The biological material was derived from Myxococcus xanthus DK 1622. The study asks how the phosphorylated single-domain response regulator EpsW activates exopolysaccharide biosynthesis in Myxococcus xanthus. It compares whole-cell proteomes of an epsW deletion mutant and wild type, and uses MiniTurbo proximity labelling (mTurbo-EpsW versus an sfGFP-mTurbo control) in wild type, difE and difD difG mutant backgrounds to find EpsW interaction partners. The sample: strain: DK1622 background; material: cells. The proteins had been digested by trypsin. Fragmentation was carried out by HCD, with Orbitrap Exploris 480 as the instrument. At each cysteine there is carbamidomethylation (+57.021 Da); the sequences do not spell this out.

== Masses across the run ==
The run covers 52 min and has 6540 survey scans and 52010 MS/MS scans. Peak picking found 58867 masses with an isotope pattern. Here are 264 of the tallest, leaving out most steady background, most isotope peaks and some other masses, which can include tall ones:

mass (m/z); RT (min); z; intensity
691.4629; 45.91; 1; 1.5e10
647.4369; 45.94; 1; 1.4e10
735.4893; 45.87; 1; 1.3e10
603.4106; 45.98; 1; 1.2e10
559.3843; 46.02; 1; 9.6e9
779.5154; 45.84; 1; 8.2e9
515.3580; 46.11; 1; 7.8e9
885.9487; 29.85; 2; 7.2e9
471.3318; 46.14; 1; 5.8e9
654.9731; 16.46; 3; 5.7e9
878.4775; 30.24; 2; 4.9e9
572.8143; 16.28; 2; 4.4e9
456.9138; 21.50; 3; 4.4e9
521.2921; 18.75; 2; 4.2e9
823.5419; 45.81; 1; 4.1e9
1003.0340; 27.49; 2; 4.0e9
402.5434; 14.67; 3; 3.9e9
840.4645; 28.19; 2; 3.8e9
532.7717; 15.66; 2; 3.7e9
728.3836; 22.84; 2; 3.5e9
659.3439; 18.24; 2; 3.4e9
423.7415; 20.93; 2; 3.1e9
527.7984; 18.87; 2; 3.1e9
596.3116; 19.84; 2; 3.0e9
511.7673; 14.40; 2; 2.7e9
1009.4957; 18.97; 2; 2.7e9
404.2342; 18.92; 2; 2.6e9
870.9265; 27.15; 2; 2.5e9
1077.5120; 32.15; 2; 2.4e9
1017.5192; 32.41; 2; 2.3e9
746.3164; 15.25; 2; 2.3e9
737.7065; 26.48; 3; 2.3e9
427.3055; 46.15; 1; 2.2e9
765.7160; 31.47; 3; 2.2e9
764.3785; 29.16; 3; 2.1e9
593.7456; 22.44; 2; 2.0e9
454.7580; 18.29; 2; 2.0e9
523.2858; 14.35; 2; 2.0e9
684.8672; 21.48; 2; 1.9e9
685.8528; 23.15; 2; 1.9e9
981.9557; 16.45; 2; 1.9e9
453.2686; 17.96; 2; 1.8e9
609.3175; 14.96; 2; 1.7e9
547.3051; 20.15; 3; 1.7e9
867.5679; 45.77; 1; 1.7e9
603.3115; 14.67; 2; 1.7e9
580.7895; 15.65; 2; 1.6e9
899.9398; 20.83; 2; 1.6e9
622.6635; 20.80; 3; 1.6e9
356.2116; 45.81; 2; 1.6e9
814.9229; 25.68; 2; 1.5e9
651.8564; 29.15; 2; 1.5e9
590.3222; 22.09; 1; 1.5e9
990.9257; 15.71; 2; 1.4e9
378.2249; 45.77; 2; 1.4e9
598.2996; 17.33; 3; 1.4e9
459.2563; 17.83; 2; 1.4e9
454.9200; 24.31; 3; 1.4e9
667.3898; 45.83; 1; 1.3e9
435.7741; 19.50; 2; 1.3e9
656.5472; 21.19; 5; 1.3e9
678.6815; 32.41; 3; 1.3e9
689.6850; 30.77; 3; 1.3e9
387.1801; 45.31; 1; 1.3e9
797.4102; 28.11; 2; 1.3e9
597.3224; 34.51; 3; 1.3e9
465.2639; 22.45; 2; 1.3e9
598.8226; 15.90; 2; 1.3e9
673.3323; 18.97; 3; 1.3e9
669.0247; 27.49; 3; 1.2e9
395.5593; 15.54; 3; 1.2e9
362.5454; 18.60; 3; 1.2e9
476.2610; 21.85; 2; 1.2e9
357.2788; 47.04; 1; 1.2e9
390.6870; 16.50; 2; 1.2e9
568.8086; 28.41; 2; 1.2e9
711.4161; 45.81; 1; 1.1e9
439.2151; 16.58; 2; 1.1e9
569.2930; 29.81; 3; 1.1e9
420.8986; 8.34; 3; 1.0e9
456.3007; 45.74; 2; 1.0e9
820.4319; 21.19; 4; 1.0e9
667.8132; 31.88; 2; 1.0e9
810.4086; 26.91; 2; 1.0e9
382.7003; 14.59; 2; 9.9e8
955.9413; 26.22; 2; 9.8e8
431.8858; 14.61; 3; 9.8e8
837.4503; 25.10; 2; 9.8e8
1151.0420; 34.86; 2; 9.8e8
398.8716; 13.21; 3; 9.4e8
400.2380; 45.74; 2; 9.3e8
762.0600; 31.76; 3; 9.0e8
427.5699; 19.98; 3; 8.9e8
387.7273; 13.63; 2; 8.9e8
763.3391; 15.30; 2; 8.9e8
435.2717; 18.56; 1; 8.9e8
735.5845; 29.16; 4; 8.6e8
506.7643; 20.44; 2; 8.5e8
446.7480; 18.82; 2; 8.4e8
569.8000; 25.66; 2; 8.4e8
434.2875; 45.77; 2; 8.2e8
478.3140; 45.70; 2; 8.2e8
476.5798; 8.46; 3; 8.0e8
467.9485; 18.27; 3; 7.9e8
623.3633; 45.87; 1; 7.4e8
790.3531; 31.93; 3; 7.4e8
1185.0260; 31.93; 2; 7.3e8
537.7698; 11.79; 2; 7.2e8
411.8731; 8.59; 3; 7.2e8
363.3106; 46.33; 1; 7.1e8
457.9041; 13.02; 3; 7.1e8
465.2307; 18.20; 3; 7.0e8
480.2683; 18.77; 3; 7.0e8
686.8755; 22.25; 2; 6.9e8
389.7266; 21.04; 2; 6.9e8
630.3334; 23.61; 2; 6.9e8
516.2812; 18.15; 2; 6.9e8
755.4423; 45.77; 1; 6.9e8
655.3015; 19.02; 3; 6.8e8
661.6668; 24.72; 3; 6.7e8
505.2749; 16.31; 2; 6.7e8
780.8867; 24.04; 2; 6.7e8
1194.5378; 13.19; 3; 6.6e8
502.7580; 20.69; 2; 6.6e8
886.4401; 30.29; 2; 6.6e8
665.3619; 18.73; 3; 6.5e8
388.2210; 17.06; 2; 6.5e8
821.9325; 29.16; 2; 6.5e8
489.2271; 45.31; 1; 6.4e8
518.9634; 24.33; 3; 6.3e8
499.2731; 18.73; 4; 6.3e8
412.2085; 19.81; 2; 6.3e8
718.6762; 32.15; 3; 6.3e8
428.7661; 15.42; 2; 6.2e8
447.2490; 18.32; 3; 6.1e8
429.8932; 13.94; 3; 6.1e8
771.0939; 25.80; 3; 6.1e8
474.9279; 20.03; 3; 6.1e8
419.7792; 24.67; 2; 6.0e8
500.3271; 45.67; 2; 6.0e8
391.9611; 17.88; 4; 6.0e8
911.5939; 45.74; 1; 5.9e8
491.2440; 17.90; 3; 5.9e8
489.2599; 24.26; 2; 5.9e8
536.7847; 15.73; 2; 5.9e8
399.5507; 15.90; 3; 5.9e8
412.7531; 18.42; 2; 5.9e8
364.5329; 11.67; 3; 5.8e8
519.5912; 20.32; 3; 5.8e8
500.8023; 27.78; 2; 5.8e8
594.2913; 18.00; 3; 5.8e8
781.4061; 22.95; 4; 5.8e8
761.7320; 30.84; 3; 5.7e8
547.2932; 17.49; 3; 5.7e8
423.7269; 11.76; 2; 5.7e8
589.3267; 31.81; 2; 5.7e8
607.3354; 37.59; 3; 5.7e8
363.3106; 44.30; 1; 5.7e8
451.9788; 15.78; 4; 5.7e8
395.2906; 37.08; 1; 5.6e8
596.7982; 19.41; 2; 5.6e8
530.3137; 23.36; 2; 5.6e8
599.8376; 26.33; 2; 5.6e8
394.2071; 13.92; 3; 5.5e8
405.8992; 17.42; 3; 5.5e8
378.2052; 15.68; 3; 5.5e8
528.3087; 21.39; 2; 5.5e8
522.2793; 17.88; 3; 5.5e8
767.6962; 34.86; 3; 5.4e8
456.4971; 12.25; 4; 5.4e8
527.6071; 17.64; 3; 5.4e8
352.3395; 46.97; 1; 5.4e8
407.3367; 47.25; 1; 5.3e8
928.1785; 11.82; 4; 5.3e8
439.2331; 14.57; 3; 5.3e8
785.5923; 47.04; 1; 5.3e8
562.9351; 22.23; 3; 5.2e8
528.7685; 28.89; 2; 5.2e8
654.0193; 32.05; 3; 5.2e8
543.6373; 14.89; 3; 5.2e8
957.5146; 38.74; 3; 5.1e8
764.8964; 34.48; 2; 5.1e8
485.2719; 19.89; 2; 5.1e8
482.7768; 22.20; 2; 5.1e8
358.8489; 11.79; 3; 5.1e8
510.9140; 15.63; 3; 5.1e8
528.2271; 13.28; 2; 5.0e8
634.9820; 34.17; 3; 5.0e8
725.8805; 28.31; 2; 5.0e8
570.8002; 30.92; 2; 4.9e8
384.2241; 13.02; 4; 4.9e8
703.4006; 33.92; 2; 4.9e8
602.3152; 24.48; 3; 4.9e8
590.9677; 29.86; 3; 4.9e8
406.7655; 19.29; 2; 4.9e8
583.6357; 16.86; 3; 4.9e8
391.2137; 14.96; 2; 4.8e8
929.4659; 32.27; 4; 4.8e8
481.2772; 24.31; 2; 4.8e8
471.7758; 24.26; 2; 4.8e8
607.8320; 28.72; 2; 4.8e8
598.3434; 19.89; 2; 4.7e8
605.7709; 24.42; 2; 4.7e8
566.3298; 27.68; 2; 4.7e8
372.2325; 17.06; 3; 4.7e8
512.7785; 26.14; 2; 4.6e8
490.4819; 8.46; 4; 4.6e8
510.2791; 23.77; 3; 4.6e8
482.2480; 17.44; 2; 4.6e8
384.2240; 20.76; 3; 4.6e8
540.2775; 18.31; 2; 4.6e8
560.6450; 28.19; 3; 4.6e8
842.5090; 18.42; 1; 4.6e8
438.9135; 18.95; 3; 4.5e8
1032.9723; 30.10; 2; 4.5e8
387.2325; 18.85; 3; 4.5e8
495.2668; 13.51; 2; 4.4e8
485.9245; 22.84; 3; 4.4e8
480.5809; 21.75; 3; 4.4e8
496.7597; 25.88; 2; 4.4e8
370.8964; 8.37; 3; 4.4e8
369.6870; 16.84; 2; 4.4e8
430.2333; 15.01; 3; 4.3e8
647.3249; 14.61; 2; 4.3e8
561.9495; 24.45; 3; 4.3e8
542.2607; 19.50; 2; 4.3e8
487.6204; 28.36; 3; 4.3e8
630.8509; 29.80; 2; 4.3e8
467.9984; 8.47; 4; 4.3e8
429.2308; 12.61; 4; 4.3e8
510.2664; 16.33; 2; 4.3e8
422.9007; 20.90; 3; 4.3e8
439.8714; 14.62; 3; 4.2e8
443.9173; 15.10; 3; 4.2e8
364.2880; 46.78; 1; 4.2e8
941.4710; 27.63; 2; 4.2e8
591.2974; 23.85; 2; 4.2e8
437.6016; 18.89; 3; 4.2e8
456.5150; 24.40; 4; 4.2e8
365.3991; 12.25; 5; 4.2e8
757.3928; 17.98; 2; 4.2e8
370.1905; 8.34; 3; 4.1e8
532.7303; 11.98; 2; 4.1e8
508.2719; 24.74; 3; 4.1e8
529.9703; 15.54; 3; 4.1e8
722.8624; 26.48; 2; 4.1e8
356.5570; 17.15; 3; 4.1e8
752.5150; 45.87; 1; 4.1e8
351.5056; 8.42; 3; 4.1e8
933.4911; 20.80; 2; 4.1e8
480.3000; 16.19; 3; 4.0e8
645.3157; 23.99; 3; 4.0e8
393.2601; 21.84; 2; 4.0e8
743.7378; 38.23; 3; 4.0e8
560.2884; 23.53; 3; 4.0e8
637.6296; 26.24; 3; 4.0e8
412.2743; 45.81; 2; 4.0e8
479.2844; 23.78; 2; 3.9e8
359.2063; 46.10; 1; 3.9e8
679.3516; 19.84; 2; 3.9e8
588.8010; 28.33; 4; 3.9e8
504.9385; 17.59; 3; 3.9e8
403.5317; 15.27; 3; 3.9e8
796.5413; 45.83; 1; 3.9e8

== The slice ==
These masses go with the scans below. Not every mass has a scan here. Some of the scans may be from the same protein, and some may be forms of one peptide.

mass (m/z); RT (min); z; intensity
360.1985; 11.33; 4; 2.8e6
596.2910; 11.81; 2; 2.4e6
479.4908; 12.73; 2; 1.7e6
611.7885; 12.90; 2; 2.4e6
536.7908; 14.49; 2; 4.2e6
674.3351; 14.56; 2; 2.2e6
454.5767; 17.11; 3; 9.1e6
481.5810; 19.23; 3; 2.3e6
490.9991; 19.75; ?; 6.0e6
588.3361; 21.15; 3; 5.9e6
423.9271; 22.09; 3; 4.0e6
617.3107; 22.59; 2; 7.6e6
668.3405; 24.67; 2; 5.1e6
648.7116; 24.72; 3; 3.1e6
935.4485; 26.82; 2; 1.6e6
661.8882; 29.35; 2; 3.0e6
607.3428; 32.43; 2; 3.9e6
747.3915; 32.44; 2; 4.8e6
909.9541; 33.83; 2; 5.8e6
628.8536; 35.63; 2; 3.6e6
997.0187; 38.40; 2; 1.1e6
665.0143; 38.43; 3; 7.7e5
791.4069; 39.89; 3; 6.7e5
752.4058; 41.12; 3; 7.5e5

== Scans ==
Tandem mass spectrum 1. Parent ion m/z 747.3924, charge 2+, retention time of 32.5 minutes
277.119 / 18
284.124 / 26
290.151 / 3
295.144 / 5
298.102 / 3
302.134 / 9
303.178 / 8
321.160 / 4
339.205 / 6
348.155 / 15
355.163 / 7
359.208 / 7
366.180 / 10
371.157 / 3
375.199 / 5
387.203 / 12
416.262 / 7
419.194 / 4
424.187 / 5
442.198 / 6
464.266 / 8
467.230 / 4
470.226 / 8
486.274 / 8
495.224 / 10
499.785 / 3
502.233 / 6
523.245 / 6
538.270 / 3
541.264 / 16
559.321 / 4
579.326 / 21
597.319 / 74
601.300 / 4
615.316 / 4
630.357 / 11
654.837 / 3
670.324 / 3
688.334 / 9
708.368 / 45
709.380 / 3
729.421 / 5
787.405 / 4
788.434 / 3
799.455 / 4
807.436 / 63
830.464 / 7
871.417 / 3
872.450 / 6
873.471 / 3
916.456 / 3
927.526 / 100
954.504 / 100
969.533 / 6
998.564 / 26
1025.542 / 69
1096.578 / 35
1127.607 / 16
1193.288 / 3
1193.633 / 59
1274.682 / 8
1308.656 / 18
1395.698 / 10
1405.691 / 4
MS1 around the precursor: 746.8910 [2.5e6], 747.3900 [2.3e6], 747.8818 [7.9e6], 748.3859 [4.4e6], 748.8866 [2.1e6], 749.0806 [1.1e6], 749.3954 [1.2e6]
Assigned peaks: {"375.199": "y3 +AER", "559.321": "y5 +AL", "630.357": "y6 +A", "729.421": "y7 +V", "927.526": "y9 +PT", "464.266": "y9^2", "998.564": "y10 +A", "499.785": "y10^2", "1127.607": "y11 +E", "1274.682": "y12 +F", "366.180": "b3 +AFF", "495.224": "b4 +E", "916.456": "b9-H2O", "467.230": "a4", "348.155": "int. FEA", "424.187": "int. FFE"}
Leading candidate: AFFEAPTVAALAER as its M+1 isotope, probability 0.99
Source protein: Non-ribosomal peptide synthetase/polyketide synthase (MXAN_3779, Q1D5W2)

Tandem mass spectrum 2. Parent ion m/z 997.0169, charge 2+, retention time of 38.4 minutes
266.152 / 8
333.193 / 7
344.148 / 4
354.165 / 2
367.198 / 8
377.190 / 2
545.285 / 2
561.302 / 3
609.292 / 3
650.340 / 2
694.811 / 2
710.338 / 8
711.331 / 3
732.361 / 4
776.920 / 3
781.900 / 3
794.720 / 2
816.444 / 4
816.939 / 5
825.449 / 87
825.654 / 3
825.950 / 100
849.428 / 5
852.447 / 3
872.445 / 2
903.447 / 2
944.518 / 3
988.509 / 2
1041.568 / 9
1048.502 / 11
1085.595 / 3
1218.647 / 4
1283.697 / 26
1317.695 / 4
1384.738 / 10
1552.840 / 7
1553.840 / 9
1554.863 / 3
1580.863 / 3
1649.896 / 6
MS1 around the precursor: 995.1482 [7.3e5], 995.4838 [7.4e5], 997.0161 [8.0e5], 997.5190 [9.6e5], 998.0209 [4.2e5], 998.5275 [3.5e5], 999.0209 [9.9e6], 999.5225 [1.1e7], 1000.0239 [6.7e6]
Assigned peaks: {"333.193": "y2 +WK", "561.302": "y4 +EV", "944.518": "y8", "1283.697": "y11 +PLE", "1384.738": "y12 +T", "1552.840": "y14 +PA", "776.920": "y14^2", "1649.896": "y15 +P", "825.449": "y15^2", "344.148": "b3 +DVE", "609.292": "b6 +PPA", "710.338": "b7 +T", "816.444": "y15-H2O^2", "816.939": "y15-NH3^2", "988.509": "precursor-NH3^2", "266.152": "int. PPA", "367.198": "int. PPAT", "825.950": "y15^2+i", "1553.840": "y14+i"}
Leading candidate: DVEPPATPLEAQLAEVWK, probability 0.90
Source protein: Non-ribosomal peptide synthetase/polyketide synthase (MXAN_3779, Q1D5W2)

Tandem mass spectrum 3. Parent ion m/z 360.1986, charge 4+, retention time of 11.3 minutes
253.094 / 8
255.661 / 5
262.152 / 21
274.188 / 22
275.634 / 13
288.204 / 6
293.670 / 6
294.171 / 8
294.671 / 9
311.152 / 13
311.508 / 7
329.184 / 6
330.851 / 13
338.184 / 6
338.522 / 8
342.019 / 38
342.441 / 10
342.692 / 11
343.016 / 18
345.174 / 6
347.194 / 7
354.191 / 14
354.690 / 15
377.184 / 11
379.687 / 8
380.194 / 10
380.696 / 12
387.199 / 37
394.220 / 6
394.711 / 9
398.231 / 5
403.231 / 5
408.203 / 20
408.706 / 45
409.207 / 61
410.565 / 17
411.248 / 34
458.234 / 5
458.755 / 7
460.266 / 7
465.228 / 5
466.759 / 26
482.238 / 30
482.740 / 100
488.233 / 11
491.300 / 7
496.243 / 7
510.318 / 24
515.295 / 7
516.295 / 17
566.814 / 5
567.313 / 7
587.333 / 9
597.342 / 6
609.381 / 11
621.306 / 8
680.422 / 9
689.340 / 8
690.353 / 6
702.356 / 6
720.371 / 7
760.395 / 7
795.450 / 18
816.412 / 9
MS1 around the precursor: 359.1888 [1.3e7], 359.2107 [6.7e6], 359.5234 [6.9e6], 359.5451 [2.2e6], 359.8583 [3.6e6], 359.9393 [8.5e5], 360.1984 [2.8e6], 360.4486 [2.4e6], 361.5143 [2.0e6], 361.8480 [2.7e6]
Assigned peaks: {"274.188": "y2 +VR", "411.248": "y3 +H", "510.318": "y4 +V", "255.661": "y4^2", "609.381": "y5 +V", "680.422": "y6 +A", "795.450": "y7 +D", "398.231": "y7^2", "466.759": "y8^2 +H", "311.508": "y8^3", "516.295": "y9^2 +V", "566.814": "y10^2 +T", "410.565": "y11^3 +P", "342.441": "y12^4 +H", "379.687": "b7^2", "394.220": "y3-NH3", "338.184": "int. TVH", "621.306": "int. PTVHDA", "342.692": "y12^4+i", "567.313": "y10^2+i"}
Leading candidate: AHPTVHDAVVHVR, probability 0.99
Source protein: Non-ribosomal peptide synthetase/polyketide synthase (MXAN_3779, Q1D5W2)

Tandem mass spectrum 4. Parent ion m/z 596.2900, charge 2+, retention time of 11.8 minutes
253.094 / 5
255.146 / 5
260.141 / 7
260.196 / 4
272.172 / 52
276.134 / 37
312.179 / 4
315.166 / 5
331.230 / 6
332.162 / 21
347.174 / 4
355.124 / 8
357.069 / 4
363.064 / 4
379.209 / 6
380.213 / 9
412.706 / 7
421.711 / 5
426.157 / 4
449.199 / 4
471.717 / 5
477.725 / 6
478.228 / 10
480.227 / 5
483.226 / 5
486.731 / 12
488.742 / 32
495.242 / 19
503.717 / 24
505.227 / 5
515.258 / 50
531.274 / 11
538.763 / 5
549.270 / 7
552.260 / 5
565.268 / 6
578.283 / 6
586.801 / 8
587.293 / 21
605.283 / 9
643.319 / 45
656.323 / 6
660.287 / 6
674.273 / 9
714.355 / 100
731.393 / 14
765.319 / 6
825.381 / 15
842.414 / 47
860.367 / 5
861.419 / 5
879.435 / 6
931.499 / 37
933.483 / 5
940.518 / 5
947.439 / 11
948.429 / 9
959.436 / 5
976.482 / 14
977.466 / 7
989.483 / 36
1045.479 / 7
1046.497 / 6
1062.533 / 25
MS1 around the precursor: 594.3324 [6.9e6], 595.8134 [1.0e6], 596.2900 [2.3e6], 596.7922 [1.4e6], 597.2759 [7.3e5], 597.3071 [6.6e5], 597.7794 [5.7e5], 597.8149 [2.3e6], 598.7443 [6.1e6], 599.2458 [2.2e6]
Assigned peaks: {"272.172": "y2 +PR", "515.258": "y5 +GGE", "643.319": "y6 +Q", "714.355": "y7 +A", "842.414": "y8 +Q", "421.711": "y8^2", "989.483": "y9 +F", "495.242": "y9^2", "478.228": "b4", "549.270": "b5 +A", "255.146": "y2-NH3", "825.381": "y8-NH3", "412.706": "y8-H2O^2", "486.731": "y9-NH3^2", "332.162": "b3-H2O", "587.293": "precursor-H2O^2", "276.134": "int. FQ", "347.174": "int. FQA"}
Leading candidate: TTFQAQGGEPR, probability 0.99
Source protein: Non-ribosomal peptide synthetase/polyketide synthase (MXAN_3779, Q1D5W2)

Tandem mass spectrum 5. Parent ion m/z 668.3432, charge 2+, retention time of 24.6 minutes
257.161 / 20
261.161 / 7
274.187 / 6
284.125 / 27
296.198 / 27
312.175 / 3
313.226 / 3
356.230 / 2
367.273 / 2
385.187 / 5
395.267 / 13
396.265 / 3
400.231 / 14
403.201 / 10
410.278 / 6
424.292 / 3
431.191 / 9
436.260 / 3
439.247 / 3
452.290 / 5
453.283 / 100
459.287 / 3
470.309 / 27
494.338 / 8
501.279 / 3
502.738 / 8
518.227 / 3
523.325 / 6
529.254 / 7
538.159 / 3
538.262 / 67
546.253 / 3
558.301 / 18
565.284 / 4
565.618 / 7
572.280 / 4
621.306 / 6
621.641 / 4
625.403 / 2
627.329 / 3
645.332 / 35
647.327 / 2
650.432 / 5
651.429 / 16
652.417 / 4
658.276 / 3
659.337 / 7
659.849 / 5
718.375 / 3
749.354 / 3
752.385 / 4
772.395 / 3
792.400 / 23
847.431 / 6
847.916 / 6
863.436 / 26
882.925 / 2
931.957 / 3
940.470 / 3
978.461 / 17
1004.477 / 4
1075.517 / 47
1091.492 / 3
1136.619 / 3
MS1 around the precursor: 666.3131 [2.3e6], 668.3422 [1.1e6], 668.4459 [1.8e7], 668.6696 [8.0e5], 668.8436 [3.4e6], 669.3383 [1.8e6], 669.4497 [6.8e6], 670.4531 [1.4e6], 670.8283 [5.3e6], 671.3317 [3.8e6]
Assigned peaks: {"400.231": "y4", "501.279": "y5 +T", "558.301": "y6 +G", "645.332": "y7 +S", "792.400": "y8 +F", "863.436": "y9 +A", "978.461": "y10 +D", "1075.517": "y11 +P", "538.262": "y11^2", "261.161": "b2 +FI", "529.254": "y11-H2O^2", "659.337": "precursor-H2O^2", "284.125": "int. PDA", "431.191": "int. PDAF", "518.227": "int. PDAFS"}
Leading candidate: FIPDAFSGTPGAR, probability 0.90
Source protein: Non-ribosomal peptide synthetase/polyketide synthase (MXAN_3779, Q1D5W2)

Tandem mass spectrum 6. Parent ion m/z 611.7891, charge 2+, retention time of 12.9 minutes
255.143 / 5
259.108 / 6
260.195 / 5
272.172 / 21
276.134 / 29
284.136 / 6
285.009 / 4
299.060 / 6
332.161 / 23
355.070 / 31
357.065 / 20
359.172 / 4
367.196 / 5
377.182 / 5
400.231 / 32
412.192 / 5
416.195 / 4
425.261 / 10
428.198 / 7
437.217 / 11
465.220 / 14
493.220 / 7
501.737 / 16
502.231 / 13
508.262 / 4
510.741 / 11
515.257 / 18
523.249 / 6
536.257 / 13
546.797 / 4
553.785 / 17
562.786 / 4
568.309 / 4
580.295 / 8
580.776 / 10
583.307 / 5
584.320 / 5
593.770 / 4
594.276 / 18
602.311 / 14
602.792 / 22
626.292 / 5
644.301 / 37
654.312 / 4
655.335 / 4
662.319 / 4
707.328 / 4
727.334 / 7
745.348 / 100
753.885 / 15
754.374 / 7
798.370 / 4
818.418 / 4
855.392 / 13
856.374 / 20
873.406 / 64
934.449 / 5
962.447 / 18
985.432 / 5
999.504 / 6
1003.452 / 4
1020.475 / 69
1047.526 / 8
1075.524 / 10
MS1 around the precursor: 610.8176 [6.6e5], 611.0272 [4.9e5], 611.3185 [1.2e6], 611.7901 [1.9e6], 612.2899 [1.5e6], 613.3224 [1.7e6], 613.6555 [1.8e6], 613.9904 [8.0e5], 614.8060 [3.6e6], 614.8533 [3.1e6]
Assigned peaks: {"272.172": "y2 +PR", "400.231": "y4 +GA", "515.257": "y5 +D", "644.301": "y6 +E", "745.348": "y7 +T", "873.406": "y8 +Q", "1020.475": "y9 +F", "510.741": "y9^2", "255.143": "y2-NH3", "626.292": "y6-H2O", "727.334": "y7-H2O", "855.392": "y8-H2O", "856.374": "y8-NH3", "428.198": "y8-H2O^2", "1003.452": "y9-NH3", "501.737": "y9-H2O^2", "502.231": "y9-NH3^2", "332.161": "b3-H2O", "276.134": "int. FQ", "359.172": "int. TFQ-H2O", "377.182": "int. TFQ"}
Leading candidate: TTFQTEDGAPR, probability 0.99
Source protein: Non-ribosomal peptide synthetase/polyketide synthase (MXAN_3779, Q1D5W2)

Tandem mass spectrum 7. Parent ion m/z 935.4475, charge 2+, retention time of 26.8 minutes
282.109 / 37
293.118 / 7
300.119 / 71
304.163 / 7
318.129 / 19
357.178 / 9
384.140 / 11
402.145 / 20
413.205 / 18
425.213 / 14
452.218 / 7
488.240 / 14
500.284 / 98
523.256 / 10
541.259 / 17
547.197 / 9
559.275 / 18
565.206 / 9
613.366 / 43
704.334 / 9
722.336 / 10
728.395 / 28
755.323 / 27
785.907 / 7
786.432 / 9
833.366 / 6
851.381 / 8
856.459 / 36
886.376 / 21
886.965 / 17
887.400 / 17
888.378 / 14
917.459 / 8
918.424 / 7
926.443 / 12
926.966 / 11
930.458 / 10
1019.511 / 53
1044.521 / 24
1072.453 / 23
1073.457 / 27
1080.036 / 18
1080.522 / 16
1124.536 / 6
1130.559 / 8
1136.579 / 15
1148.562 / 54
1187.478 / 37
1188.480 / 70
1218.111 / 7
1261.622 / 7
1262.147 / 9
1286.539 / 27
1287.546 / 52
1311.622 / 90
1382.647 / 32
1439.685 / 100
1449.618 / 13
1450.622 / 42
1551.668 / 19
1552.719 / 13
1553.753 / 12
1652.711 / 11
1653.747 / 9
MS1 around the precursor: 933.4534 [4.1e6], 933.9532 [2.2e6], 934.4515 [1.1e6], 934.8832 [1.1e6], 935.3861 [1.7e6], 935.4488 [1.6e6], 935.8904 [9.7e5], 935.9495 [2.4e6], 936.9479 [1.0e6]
Assigned peaks: {"304.163": "y2 +ER", "500.284": "y4 +PV", "613.366": "y5 +L", "728.395": "y6 +D", "856.459": "y7 +Q", "1019.511": "y8 +Y", "1148.562": "y9 +E", "1311.622": "y10 +Y", "1382.647": "y11 +A", "1439.685": "y12 +G", "318.129": "b3 +DTT", "488.240": "b5 +LG", "559.275": "b6 +A", "722.336": "b7 +Y", "851.381": "b8 +E", "1130.559": "y9-H2O", "300.119": "b3-H2O", "413.205": "b4-H2O", "541.259": "b6-H2O", "704.334": "b7-H2O", "833.366": "b8-H2O", "1450.622": "b13-NH3", "926.443": "precursor-H2O^2", "357.178": "int. QDL"}
Leading candidate: DTTLGAYEYQDLPVER, probability 0.99
Source protein: Non-ribosomal peptide synthetase/polyketide synthase (MXAN_3779, Q1D5W2)
Looks chimeric with: GCTTYVDWMSQDSYR/2 at m/z 934.88, with y3 425.213, y7 886.376, y8 1072.453, y9 1187.478, y11 1449.618

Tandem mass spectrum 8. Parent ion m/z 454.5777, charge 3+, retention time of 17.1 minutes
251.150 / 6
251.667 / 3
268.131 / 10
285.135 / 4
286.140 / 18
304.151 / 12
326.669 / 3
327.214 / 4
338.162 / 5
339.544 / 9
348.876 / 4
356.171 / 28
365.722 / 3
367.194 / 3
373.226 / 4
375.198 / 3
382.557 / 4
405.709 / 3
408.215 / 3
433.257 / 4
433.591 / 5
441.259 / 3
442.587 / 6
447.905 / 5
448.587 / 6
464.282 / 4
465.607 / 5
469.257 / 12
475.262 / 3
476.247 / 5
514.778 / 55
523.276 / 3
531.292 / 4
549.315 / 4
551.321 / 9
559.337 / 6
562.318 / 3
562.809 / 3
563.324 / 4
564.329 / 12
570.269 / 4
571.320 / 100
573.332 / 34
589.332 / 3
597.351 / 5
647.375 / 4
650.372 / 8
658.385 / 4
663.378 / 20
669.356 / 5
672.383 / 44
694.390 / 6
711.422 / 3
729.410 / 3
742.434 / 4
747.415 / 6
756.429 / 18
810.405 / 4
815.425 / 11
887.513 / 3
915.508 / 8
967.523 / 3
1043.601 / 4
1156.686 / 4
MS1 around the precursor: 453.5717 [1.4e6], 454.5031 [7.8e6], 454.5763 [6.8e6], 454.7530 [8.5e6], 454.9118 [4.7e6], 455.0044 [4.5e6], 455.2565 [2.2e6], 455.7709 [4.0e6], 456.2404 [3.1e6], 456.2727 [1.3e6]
Assigned peaks: {"375.198": "y3 +AER", "476.247": "y4 +T", "589.332": "y5 +L", "815.425": "y7 +PE", "408.215": "y7^2", "514.778": "y9^2 +GR", "571.320": "y10^2 +L", "562.318": "y10-H2O^2", "562.809": "y10-NH3^2", "327.214": "int. LGR"}
Leading candidate: GYLGRPELTAER, probability 0.99
Source protein: Non-ribosomal peptide synthetase/polyketide synthase (MXAN_3779, Q1D5W2)
Looks chimeric with: AFHLKPRPPTPTPAPTS/4 at m/z 454.50, with y3 304.151, b3 356.171, b4 469.257, b5 597.351

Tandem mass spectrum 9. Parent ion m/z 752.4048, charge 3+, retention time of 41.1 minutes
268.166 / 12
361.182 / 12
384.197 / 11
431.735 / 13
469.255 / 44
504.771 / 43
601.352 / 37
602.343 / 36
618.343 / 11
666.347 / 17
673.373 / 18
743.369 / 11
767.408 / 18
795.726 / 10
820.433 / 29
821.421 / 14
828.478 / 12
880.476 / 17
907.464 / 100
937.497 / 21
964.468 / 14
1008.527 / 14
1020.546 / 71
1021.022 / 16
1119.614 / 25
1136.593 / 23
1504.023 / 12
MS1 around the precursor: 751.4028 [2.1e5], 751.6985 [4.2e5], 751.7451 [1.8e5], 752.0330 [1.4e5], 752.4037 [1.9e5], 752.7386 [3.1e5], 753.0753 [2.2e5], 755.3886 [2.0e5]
Assigned peaks: {"361.182": "y3 +DAR", "820.433": "y7", "907.464": "y8 +S", "1020.546": "y9 +L", "1119.614": "y10 +V", "666.347": "b7", "880.476": "b9 +TL", "937.497": "b10 +G", "1008.527": "b11 +A", "1136.593": "b12 +Q", "268.166": "int. PAV"}
Leading candidate: TPEAPAVTLGAQVLSFAQLDAR, probability 0.95
Source protein: Non-ribosomal peptide synthetase/polyketide synthase (MXAN_3779, Q1D5W2)

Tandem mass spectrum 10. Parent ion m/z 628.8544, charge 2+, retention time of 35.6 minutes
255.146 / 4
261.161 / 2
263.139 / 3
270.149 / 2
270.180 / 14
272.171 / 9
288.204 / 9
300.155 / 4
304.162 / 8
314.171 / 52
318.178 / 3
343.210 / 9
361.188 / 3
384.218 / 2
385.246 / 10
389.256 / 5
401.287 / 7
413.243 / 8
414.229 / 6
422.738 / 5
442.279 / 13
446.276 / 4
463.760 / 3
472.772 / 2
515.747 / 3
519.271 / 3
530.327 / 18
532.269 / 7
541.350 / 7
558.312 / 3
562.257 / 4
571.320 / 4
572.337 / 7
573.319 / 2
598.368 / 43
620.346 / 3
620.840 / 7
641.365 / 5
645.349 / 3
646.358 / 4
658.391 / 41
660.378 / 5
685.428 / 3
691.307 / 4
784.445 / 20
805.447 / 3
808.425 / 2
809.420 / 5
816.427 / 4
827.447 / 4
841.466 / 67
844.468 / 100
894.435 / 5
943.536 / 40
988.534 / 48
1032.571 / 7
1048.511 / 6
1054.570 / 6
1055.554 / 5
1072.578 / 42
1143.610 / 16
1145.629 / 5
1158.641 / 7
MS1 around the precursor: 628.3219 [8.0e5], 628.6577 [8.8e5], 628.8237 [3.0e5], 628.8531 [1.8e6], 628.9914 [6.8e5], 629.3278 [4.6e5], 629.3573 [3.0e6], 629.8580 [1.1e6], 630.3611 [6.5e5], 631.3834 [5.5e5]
Assigned peaks: {"288.204": "y2 +LR", "401.287": "y3 +L", "530.327": "y4 +E", "658.391": "y5 +Q", "844.468": "y6 +W", "422.738": "y6^2", "943.536": "y7 +V", "1072.578": "y8 +E", "1143.610": "y9 +A", "314.171": "b3 +LAE", "413.243": "b4 +V", "641.365": "y5-NH3", "827.447": "y6-NH3", "463.760": "y7-NH3^2", "1054.570": "y8-H2O", "1055.554": "y8-NH3", "385.246": "a4", "620.346": "precursor-NH3^2", "300.155": "int. AEV"}
Leading candidate: LAEVWQELLR, probability 0.99
Source protein: Non-ribosomal peptide synthetase/polyketide synthase (MXAN_3779, Q1D5W2)

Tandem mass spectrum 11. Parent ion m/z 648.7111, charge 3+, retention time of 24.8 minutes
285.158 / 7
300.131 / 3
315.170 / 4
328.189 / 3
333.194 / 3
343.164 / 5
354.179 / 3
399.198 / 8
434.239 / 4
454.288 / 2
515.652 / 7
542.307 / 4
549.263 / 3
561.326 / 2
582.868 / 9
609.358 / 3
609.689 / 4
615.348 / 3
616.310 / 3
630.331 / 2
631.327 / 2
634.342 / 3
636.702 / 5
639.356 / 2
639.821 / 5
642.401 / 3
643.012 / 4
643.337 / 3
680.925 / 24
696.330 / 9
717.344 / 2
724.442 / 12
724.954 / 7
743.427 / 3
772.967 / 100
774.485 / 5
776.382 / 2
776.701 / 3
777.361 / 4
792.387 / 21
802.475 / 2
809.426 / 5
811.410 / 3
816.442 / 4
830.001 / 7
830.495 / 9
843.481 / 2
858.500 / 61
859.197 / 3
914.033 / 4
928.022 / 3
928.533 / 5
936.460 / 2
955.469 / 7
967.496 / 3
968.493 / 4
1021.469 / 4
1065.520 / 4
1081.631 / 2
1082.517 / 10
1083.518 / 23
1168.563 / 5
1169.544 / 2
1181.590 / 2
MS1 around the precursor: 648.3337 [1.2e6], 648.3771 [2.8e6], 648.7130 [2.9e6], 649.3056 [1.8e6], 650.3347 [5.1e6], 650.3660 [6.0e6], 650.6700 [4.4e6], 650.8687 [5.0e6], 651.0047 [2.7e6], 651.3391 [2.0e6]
Assigned peaks: {"333.194": "y3 +GTR", "642.401": "y6 +PIV", "582.868": "y11^2", "680.925": "y13^2 +PV", "724.442": "y14^2 +S", "772.967": "y15^2 +P", "830.001": "y16^2 +N", "858.500": "y17^2 +G", "285.158": "b3 +VQG", "399.198": "b4 +N", "914.033": "y18-NH3^2", "300.131": "int. QGN"}
Leading candidate: VQGNPSPVPVIGRPIVGTR as its M+1 isotope, probability 0.90
Source protein: Non-ribosomal peptide synthetase/polyketide synthase (MXAN_3779, Q1D5W2)

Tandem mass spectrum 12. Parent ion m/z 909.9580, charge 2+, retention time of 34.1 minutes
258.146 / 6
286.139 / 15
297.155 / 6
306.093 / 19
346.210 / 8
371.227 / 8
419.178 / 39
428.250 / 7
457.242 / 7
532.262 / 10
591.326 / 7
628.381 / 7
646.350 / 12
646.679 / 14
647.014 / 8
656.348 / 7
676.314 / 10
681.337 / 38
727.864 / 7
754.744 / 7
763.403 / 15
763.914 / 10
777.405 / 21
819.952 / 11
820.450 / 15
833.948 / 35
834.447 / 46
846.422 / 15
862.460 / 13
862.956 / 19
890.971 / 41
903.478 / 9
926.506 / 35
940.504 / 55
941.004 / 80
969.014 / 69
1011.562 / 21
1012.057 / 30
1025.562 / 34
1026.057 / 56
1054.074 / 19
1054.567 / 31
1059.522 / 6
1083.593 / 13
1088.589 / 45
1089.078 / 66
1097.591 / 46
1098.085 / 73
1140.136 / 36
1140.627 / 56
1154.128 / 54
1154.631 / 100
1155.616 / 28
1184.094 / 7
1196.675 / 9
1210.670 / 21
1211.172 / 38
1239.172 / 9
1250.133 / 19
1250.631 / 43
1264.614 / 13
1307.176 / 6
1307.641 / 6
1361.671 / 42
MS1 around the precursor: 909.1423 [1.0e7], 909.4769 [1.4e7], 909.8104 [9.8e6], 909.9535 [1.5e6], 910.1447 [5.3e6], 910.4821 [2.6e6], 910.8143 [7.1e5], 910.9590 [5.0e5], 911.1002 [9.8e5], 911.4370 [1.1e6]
Assigned peaks: none
Leading candidate: no peptide assigned
Seems to contain ions of: ILSASRPGGARDEGSVLGGVGLGSLLGDD/3 at m/z 909.14, with y3 306.093, y4 419.178, y5 532.262, b6 628.381, y7 676.314, y9 846.422

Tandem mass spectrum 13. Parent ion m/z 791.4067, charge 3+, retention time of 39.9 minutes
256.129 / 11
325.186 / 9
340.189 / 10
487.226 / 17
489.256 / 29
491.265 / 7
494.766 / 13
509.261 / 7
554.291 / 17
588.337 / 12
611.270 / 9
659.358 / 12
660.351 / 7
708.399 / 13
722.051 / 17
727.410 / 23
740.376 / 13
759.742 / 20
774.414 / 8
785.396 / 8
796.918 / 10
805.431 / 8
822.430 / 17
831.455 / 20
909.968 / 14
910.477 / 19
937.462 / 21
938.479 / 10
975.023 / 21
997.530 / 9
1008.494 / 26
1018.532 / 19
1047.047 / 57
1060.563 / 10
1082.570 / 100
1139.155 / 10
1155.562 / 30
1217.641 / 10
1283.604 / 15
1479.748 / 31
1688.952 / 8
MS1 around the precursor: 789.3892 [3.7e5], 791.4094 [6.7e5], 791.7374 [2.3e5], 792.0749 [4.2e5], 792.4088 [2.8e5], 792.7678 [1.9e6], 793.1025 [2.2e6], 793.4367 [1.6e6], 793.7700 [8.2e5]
Assigned peaks: {"489.256": "y3 +WQR", "588.337": "y4 +V", "659.358": "y5 +A", "822.430": "y6 +Y", "937.462": "y7 +D", "1008.494": "y8 +A", "1155.562": "y9 +F", "1283.604": "y10 +Q", "1479.748": "y12 +PV", "740.376": "y12^2", "796.918": "y13^2 +L", "909.968": "y15^2 +PE", "554.291": "b6", "1217.641": "b12", "785.396": "precursor-H2O^3", "256.129": "int. PAS", "325.186": "int. PVQ", "340.189": "int. LPE", "910.477": "y15^2+i"}
Leading candidate: GQPASLPELPVQFADYAVWQR, probability 0.99
Source protein: Non-ribosomal peptide synthetase/polyketide synthase (MXAN_3779, Q1D5W2)

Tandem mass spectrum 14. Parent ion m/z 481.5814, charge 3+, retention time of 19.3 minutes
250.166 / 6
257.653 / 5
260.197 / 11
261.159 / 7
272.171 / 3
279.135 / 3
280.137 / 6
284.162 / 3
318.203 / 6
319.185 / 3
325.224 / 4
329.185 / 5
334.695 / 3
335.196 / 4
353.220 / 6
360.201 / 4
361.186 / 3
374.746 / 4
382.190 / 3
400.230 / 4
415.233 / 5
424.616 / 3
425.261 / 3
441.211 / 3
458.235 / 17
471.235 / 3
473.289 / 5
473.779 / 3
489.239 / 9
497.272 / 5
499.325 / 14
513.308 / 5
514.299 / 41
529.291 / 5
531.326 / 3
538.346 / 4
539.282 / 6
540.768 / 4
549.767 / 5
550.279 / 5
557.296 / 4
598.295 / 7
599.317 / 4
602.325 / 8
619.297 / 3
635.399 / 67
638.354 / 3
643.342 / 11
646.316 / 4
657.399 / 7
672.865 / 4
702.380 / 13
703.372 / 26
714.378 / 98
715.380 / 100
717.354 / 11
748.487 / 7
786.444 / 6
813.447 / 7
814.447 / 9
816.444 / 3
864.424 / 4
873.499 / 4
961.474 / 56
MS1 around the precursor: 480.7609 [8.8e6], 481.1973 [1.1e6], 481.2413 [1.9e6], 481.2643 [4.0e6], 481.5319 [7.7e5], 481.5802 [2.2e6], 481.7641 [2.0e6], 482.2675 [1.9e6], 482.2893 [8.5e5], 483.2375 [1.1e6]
Assigned peaks: {"361.186": "y3 +GER", "458.235": "y4 +P", "646.316": "y6 +ST", "717.354": "y7 +A", "864.424": "y8 +F", "961.474": "y9 +P", "549.767": "y10^2 +H", "598.295": "y11^2 +P", "441.211": "y4-NH3", "540.768": "y10-H2O^2"}
Leading candidate: FVPHPFASTPGER as its M+1 isotope, probability 0.99
Source protein: Non-ribosomal peptide synthetase/polyketide synthase (MXAN_3779, Q1D5W2)

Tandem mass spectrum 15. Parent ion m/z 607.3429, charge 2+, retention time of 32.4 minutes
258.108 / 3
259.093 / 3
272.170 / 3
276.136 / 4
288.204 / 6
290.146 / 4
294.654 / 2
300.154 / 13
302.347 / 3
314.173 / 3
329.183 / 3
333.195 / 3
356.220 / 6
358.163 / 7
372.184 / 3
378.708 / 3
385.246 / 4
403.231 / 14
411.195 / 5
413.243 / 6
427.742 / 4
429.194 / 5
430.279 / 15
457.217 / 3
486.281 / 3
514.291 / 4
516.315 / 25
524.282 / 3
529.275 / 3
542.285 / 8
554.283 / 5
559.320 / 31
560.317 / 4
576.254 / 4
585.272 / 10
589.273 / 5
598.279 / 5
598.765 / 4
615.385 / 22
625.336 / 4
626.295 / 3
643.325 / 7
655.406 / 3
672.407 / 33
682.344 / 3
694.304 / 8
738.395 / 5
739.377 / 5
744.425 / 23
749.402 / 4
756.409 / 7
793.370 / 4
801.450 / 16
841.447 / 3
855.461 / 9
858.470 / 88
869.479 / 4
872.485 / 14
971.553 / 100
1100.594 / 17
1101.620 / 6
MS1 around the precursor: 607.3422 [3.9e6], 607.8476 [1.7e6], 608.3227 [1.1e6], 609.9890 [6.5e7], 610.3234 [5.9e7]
Assigned peaks: {"288.204": "y2 +LR", "430.279": "y4 +AA", "559.320": "y5 +E", "672.407": "y6 +I", "801.450": "y7 +E", "858.470": "y8 +G", "971.553": "y9 +L", "486.281": "y9^2", "1100.594": "y10 +E", "356.220": "b3 +IEL", "413.243": "b4 +G", "542.285": "b5 +E", "841.447": "y8-NH3", "385.246": "a4", "514.291": "a5", "300.154": "int. ELG", "314.173": "int. IEA"}
Leading candidate: IELGEIEAALR, probability 0.99
Source protein: Non-ribosomal peptide synthetase/polyketide synthase (MXAN_3779, Q1D5W2)
Looks chimeric with: VEELATGTFQEVILDR/3 at m/z 607.32, with y2 290.146, b3 358.163, y3 403.231, y4 516.315, y5 615.385, y6 744.425, y7 872.485

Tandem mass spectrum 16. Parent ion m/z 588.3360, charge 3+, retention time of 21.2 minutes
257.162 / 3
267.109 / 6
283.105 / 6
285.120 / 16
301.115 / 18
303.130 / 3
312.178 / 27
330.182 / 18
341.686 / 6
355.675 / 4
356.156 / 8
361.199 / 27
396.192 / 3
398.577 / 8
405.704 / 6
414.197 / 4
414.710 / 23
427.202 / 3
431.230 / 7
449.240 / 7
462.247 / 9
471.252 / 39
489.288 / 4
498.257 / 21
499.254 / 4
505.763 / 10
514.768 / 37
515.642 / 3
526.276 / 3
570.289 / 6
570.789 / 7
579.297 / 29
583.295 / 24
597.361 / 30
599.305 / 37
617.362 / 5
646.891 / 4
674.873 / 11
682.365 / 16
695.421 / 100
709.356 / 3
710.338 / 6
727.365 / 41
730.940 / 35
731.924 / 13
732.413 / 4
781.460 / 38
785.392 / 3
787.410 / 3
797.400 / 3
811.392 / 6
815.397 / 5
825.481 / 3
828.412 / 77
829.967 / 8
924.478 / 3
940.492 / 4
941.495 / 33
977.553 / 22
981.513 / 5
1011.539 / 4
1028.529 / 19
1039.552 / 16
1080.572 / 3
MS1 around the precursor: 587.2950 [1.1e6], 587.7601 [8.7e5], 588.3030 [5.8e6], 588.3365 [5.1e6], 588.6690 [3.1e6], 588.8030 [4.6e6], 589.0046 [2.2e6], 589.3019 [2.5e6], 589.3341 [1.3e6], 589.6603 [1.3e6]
Assigned peaks: {"597.361": "y11^2", "646.891": "y12^2 +V", "695.421": "y13^2 +P", "730.940": "y14^2 +A", "781.460": "y15^2 +T", "303.130": "b3 +NST", "570.289": "b6 +APV", "285.120": "b3-H2O", "356.156": "b4-H2O"}
Leading candidate: NSTAPVPVIGRPIQGTR, probability 0.90
Source protein: Non-ribosomal peptide synthetase/polyketide synthase (MXAN_3779, Q1D5W2)
Looks chimeric with: FSLTQTHWR/2 at m/z 588.30, with y2 361.199, b4 449.240, y3 498.257, y4 599.305, y5 727.365, y6 828.412, y7 941.495, y8 1028.529

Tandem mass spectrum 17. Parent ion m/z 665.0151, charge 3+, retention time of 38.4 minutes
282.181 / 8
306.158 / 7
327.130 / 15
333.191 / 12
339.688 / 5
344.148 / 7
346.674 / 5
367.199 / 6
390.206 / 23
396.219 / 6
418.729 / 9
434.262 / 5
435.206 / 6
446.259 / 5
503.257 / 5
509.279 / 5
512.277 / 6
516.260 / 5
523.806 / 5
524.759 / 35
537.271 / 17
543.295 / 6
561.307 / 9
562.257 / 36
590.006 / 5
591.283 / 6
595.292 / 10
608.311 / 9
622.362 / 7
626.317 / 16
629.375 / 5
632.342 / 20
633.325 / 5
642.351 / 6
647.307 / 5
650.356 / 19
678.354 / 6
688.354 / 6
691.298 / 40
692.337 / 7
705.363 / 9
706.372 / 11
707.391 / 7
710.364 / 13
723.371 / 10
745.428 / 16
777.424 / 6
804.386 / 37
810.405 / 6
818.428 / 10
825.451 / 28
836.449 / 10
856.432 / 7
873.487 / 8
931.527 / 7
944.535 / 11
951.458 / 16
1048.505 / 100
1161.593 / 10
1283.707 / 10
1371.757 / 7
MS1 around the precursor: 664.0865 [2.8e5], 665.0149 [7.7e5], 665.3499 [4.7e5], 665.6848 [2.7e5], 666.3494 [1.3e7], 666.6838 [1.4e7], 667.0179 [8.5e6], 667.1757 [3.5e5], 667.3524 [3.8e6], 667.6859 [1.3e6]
Same neutral mass as scan 2, at another charge and at about the same time. Shared peaks include scan 2's b3, y2, y4, y8, y11 and y15^2.
Assigned peaks: {"333.191": "y2 +WK", "561.307": "y4 +EV", "632.342": "y5 +A", "745.428": "y6 +L", "873.487": "y7 +Q", "944.535": "y8 +A", "1283.707": "y11 +PLE", "642.351": "y11^2", "825.451": "y15^2", "344.148": "b3 +DVE", "543.295": "y4-H2O", "591.283": "b6-H2O", "692.337": "b7-H2O"}
Leading candidate: DVEPPATPLEAQLAEVWK, probability 0.90
Source protein: Non-ribosomal peptide synthetase/polyketide synthase (MXAN_3779, Q1D5W2)

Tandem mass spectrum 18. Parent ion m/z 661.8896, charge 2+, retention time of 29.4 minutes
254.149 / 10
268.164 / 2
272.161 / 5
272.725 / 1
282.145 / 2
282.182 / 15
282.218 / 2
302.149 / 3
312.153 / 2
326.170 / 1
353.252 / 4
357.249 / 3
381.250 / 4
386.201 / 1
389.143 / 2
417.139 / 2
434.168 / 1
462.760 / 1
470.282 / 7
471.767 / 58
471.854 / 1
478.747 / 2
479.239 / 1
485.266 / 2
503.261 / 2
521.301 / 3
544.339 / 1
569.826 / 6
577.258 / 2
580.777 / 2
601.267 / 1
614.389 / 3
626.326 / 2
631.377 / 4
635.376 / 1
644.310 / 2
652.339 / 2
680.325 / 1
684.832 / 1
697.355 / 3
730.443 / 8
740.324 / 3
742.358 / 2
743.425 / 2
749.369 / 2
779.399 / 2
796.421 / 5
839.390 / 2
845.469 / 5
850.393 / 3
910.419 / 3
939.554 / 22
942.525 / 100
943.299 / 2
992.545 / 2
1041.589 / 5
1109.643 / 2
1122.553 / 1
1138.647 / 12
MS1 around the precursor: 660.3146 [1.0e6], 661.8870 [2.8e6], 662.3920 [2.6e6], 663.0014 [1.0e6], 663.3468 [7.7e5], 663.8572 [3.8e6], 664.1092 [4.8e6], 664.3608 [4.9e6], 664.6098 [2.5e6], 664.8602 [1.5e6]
Assigned peaks: {"631.377": "y6", "730.443": "y7 +V", "845.469": "y8 +D", "942.525": "y9 +P", "471.767": "y9^2", "1041.589": "y10 +V", "521.301": "y10^2", "1138.647": "y11 +P", "569.826": "y11^2", "282.182": "b3 +ALP", "381.250": "b4 +V", "462.760": "y9-H2O^2", "353.252": "a4", "312.153": "int. VPD", "386.201": "int. SNLA"}
Leading candidate: ALPVPDVSNLAVK, probability 0.99
Source protein: Non-ribosomal peptide synthetase/polyketide synthase (MXAN_3779, Q1D5W2)

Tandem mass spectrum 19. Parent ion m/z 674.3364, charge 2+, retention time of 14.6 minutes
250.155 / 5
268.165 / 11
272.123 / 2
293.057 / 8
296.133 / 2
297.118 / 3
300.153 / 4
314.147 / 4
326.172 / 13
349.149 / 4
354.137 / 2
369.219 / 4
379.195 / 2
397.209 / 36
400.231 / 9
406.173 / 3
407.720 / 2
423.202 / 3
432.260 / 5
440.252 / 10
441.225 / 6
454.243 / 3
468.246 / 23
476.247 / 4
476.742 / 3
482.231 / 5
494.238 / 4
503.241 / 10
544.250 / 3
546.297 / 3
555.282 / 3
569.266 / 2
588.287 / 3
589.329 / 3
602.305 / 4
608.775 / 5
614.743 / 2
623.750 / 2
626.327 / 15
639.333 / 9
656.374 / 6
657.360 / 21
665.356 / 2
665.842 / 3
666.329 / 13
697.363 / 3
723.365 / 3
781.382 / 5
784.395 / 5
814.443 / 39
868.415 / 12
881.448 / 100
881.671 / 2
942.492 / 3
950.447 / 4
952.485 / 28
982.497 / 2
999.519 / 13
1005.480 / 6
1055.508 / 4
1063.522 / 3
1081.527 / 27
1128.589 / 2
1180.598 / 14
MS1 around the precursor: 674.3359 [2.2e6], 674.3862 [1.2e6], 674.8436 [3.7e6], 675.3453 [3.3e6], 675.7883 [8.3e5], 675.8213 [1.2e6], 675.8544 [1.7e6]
Assigned peaks: {"476.247": "y4", "589.329": "y5 +L", "814.443": "y7 +PQ", "407.720": "y7^2", "942.492": "y8 +Q", "999.519": "y9 +G", "349.149": "b3 +GYQ", "406.173": "b4 +G", "982.497": "y9-NH3", "555.282": "y10-H2O^2"}
Leading candidate: GYQGQPQLTAER, probability 0.90
Source protein: Non-ribosomal peptide synthetase/polyketide synthase (MXAN_3779, Q1D5W2)

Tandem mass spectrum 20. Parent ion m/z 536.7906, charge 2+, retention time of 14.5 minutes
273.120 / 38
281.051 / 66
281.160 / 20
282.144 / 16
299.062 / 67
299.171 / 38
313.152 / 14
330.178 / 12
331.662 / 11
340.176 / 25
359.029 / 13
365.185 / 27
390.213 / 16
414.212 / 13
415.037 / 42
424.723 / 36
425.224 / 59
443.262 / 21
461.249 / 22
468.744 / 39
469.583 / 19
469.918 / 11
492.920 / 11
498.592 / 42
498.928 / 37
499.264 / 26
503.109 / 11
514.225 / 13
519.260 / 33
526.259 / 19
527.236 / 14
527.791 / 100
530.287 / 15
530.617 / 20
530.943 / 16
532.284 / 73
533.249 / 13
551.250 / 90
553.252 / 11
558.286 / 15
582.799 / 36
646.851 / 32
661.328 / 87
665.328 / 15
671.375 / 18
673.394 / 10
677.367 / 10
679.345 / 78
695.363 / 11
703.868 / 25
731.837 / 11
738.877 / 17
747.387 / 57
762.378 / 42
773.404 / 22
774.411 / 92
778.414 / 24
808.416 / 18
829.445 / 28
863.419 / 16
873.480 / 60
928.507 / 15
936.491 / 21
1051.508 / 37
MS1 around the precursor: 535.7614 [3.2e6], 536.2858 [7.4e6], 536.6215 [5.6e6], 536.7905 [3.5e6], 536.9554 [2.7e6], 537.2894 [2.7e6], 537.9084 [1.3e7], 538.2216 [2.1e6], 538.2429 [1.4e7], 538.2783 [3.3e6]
Assigned peaks: {"390.213": "y4", "461.249": "y5 +A", "532.284": "y6 +A", "661.328": "y7 +E", "774.411": "y8 +L", "873.480": "y9 +V", "299.171": "b3 +QAV", "281.160": "b3-H2O", "282.144": "b3-NH3", "527.791": "precursor-H2O^2"}
Leading candidate: QAVLEAASGAR, probability 0.99
Source protein: Non-ribosomal peptide synthetase/polyketide synthase (MXAN_3779, Q1D5W2)
Looks chimeric with: LSNKIDSAVKGEMSK/3 at m/z 536.29, with y3 365.185, b4 443.262, y5 551.250, b6 671.375, y6 679.345, y7 778.414, b8 829.445, b9 928.507, y10 1051.508

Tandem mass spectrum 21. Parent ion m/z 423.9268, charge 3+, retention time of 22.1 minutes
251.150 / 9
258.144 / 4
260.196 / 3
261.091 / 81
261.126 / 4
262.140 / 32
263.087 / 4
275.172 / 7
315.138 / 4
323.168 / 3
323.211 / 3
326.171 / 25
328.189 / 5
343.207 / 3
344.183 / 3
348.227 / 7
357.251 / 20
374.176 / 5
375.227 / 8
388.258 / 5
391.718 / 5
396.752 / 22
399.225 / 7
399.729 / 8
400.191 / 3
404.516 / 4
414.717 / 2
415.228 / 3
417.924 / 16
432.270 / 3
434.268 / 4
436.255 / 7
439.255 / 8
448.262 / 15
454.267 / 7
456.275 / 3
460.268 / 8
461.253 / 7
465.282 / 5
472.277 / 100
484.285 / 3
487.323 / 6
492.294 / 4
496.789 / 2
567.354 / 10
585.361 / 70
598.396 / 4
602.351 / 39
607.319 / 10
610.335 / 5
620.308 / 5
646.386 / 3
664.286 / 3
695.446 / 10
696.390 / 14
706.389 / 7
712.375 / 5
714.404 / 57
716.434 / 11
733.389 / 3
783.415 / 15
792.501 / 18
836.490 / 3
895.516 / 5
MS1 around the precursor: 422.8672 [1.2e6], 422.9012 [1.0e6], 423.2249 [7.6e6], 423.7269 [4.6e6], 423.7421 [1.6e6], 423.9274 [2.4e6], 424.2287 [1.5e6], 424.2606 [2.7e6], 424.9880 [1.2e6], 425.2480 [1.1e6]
Assigned peaks: {"260.196": "y2 +LK", "357.251": "y3 +P", "598.396": "y6 +GAL", "695.446": "y7 +P", "348.227": "y7^2", "792.501": "y8 +P", "396.752": "y8^2", "465.282": "y9^2 +H", "323.211": "b3-H2O", "460.268": "b4-H2O", "461.253": "b4-NH3", "712.375": "b7-NH3", "783.415": "b8-NH3", "391.718": "b8-H2O^2", "895.516": "b9-H2O", "448.262": "b9-H2O^2", "496.789": "b10-H2O^2", "417.924": "precursor-H2O^3", "436.255": "int. PPGAL"}
Leading candidate: QVIHPPGALPLK, probability 0.99
Source protein: Non-ribosomal peptide synthetase/polyketide synthase (MXAN_3779, Q1D5W2)

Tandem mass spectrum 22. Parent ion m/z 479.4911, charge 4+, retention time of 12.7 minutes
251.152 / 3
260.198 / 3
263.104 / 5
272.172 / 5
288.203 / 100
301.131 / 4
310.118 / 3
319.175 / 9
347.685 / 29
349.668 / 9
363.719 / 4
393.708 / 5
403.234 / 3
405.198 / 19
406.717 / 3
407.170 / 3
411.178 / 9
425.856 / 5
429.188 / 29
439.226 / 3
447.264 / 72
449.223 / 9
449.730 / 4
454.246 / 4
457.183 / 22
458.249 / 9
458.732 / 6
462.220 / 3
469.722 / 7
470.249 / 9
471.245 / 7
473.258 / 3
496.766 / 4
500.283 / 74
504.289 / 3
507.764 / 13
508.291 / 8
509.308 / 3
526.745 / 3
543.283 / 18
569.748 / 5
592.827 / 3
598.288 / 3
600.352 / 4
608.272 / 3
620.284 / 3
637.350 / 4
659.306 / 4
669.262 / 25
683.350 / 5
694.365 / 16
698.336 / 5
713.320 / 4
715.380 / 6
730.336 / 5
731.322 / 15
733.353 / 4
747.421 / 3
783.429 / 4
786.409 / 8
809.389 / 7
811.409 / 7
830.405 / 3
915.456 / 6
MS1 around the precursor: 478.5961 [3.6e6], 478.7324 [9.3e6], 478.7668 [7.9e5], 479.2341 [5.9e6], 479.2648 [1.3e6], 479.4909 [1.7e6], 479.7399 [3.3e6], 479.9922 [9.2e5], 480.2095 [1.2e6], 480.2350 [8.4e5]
Assigned peaks: none
Leading candidate: no peptide assigned
Seems to contain ions of: FDGHPDLR/2 at m/z 478.73, with b2 263.104, y2 288.203, b4 457.183, y4 500.283, b6 669.262, y6 694.365, y7 809.389

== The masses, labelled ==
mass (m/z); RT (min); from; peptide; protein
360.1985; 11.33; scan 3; AHPTVHDAVVHVR; Non-ribosomal peptide synthetase/polyketide synthase (Q1D5W2)
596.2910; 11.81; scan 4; TTFQAQGGEPR; Non-ribosomal peptide synthetase/polyketide synthase (Q1D5W2)
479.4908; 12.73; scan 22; unknown; -
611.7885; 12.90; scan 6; TTFQTEDGAPR; Non-ribosomal peptide synthetase/polyketide synthase (Q1D5W2)
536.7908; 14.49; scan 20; QAVLEAASGAR; Non-ribosomal peptide synthetase/polyketide synthase (Q1D5W2)
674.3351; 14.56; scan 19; GYQGQPQLTAER; Non-ribosomal peptide synthetase/polyketide synthase (Q1D5W2)
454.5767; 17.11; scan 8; GYLGRPELTAER; Non-ribosomal peptide synthetase/polyketide synthase (Q1D5W2)
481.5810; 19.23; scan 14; FVPHPFASTPGER as its M+1 isotope; Non-ribosomal peptide synthetase/polyketide synthase (Q1D5W2)
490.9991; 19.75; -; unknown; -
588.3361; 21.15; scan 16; NSTAPVPVIGRPIQGTR; Non-ribosomal peptide synthetase/polyketide synthase (Q1D5W2)
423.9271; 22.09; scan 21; QVIHPPGALPLK; Non-ribosomal peptide synthetase/polyketide synthase (Q1D5W2)
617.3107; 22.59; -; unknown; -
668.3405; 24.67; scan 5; FIPDAFSGTPGAR; Non-ribosomal peptide synthetase/polyketide synthase (Q1D5W2)
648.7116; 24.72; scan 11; VQGNPSPVPVIGRPIVGTR as its M+1 isotope; Non-ribosomal peptide synthetase/polyketide synthase (Q1D5W2)
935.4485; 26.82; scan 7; DTTLGAYEYQDLPVER; Non-ribosomal peptide synthetase/polyketide synthase (Q1D5W2)
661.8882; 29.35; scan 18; ALPVPDVSNLAVK; Non-ribosomal peptide synthetase/polyketide synthase (Q1D5W2)
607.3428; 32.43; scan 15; IELGEIEAALR; Non-ribosomal peptide synthetase/polyketide synthase (Q1D5W2)
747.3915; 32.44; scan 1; AFFEAPTVAALAER as its M+1 isotope; Non-ribosomal peptide synthetase/polyketide synthase (Q1D5W2)
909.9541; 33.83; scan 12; unknown; -
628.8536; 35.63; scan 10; LAEVWQELLR; Non-ribosomal peptide synthetase/polyketide synthase (Q1D5W2)
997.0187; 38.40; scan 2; DVEPPATPLEAQLAEVWK; Non-ribosomal peptide synthetase/polyketide synthase (Q1D5W2)
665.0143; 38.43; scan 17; DVEPPATPLEAQLAEVWK; Non-ribosomal peptide synthetase/polyketide synthase (Q1D5W2)
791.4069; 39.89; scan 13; GQPASLPELPVQFADYAVWQR; Non-ribosomal peptide synthetase/polyketide synthase (Q1D5W2)
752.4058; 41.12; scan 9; TPEAPAVTLGAQVLSFAQLDAR; Non-ribosomal peptide synthetase/polyketide synthase (Q1D5W2)

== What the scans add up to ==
- Scans 1, 2, 3, 4, 5, 6, 7, 8, 9, 10, 11, 13, 14, 15, 16, 17, 18, 19, 20 and 21: 19 peptides of Non-ribosomal peptide synthetase/polyketide synthase (MXAN_3779, Q1D5W2). These scans cover residues 10530-10546, 10575-10599, 10718-10730, 10732-10749, 10882-10892, 11141-11156, 11270-11280, 11648-11659, 11714-11726, 11816-11825, 11864-11877, 11954-11976, 12058-12078, 12663-12681, 12767-12777, 13430-13451 and 13781-13793 of its 14274 residues.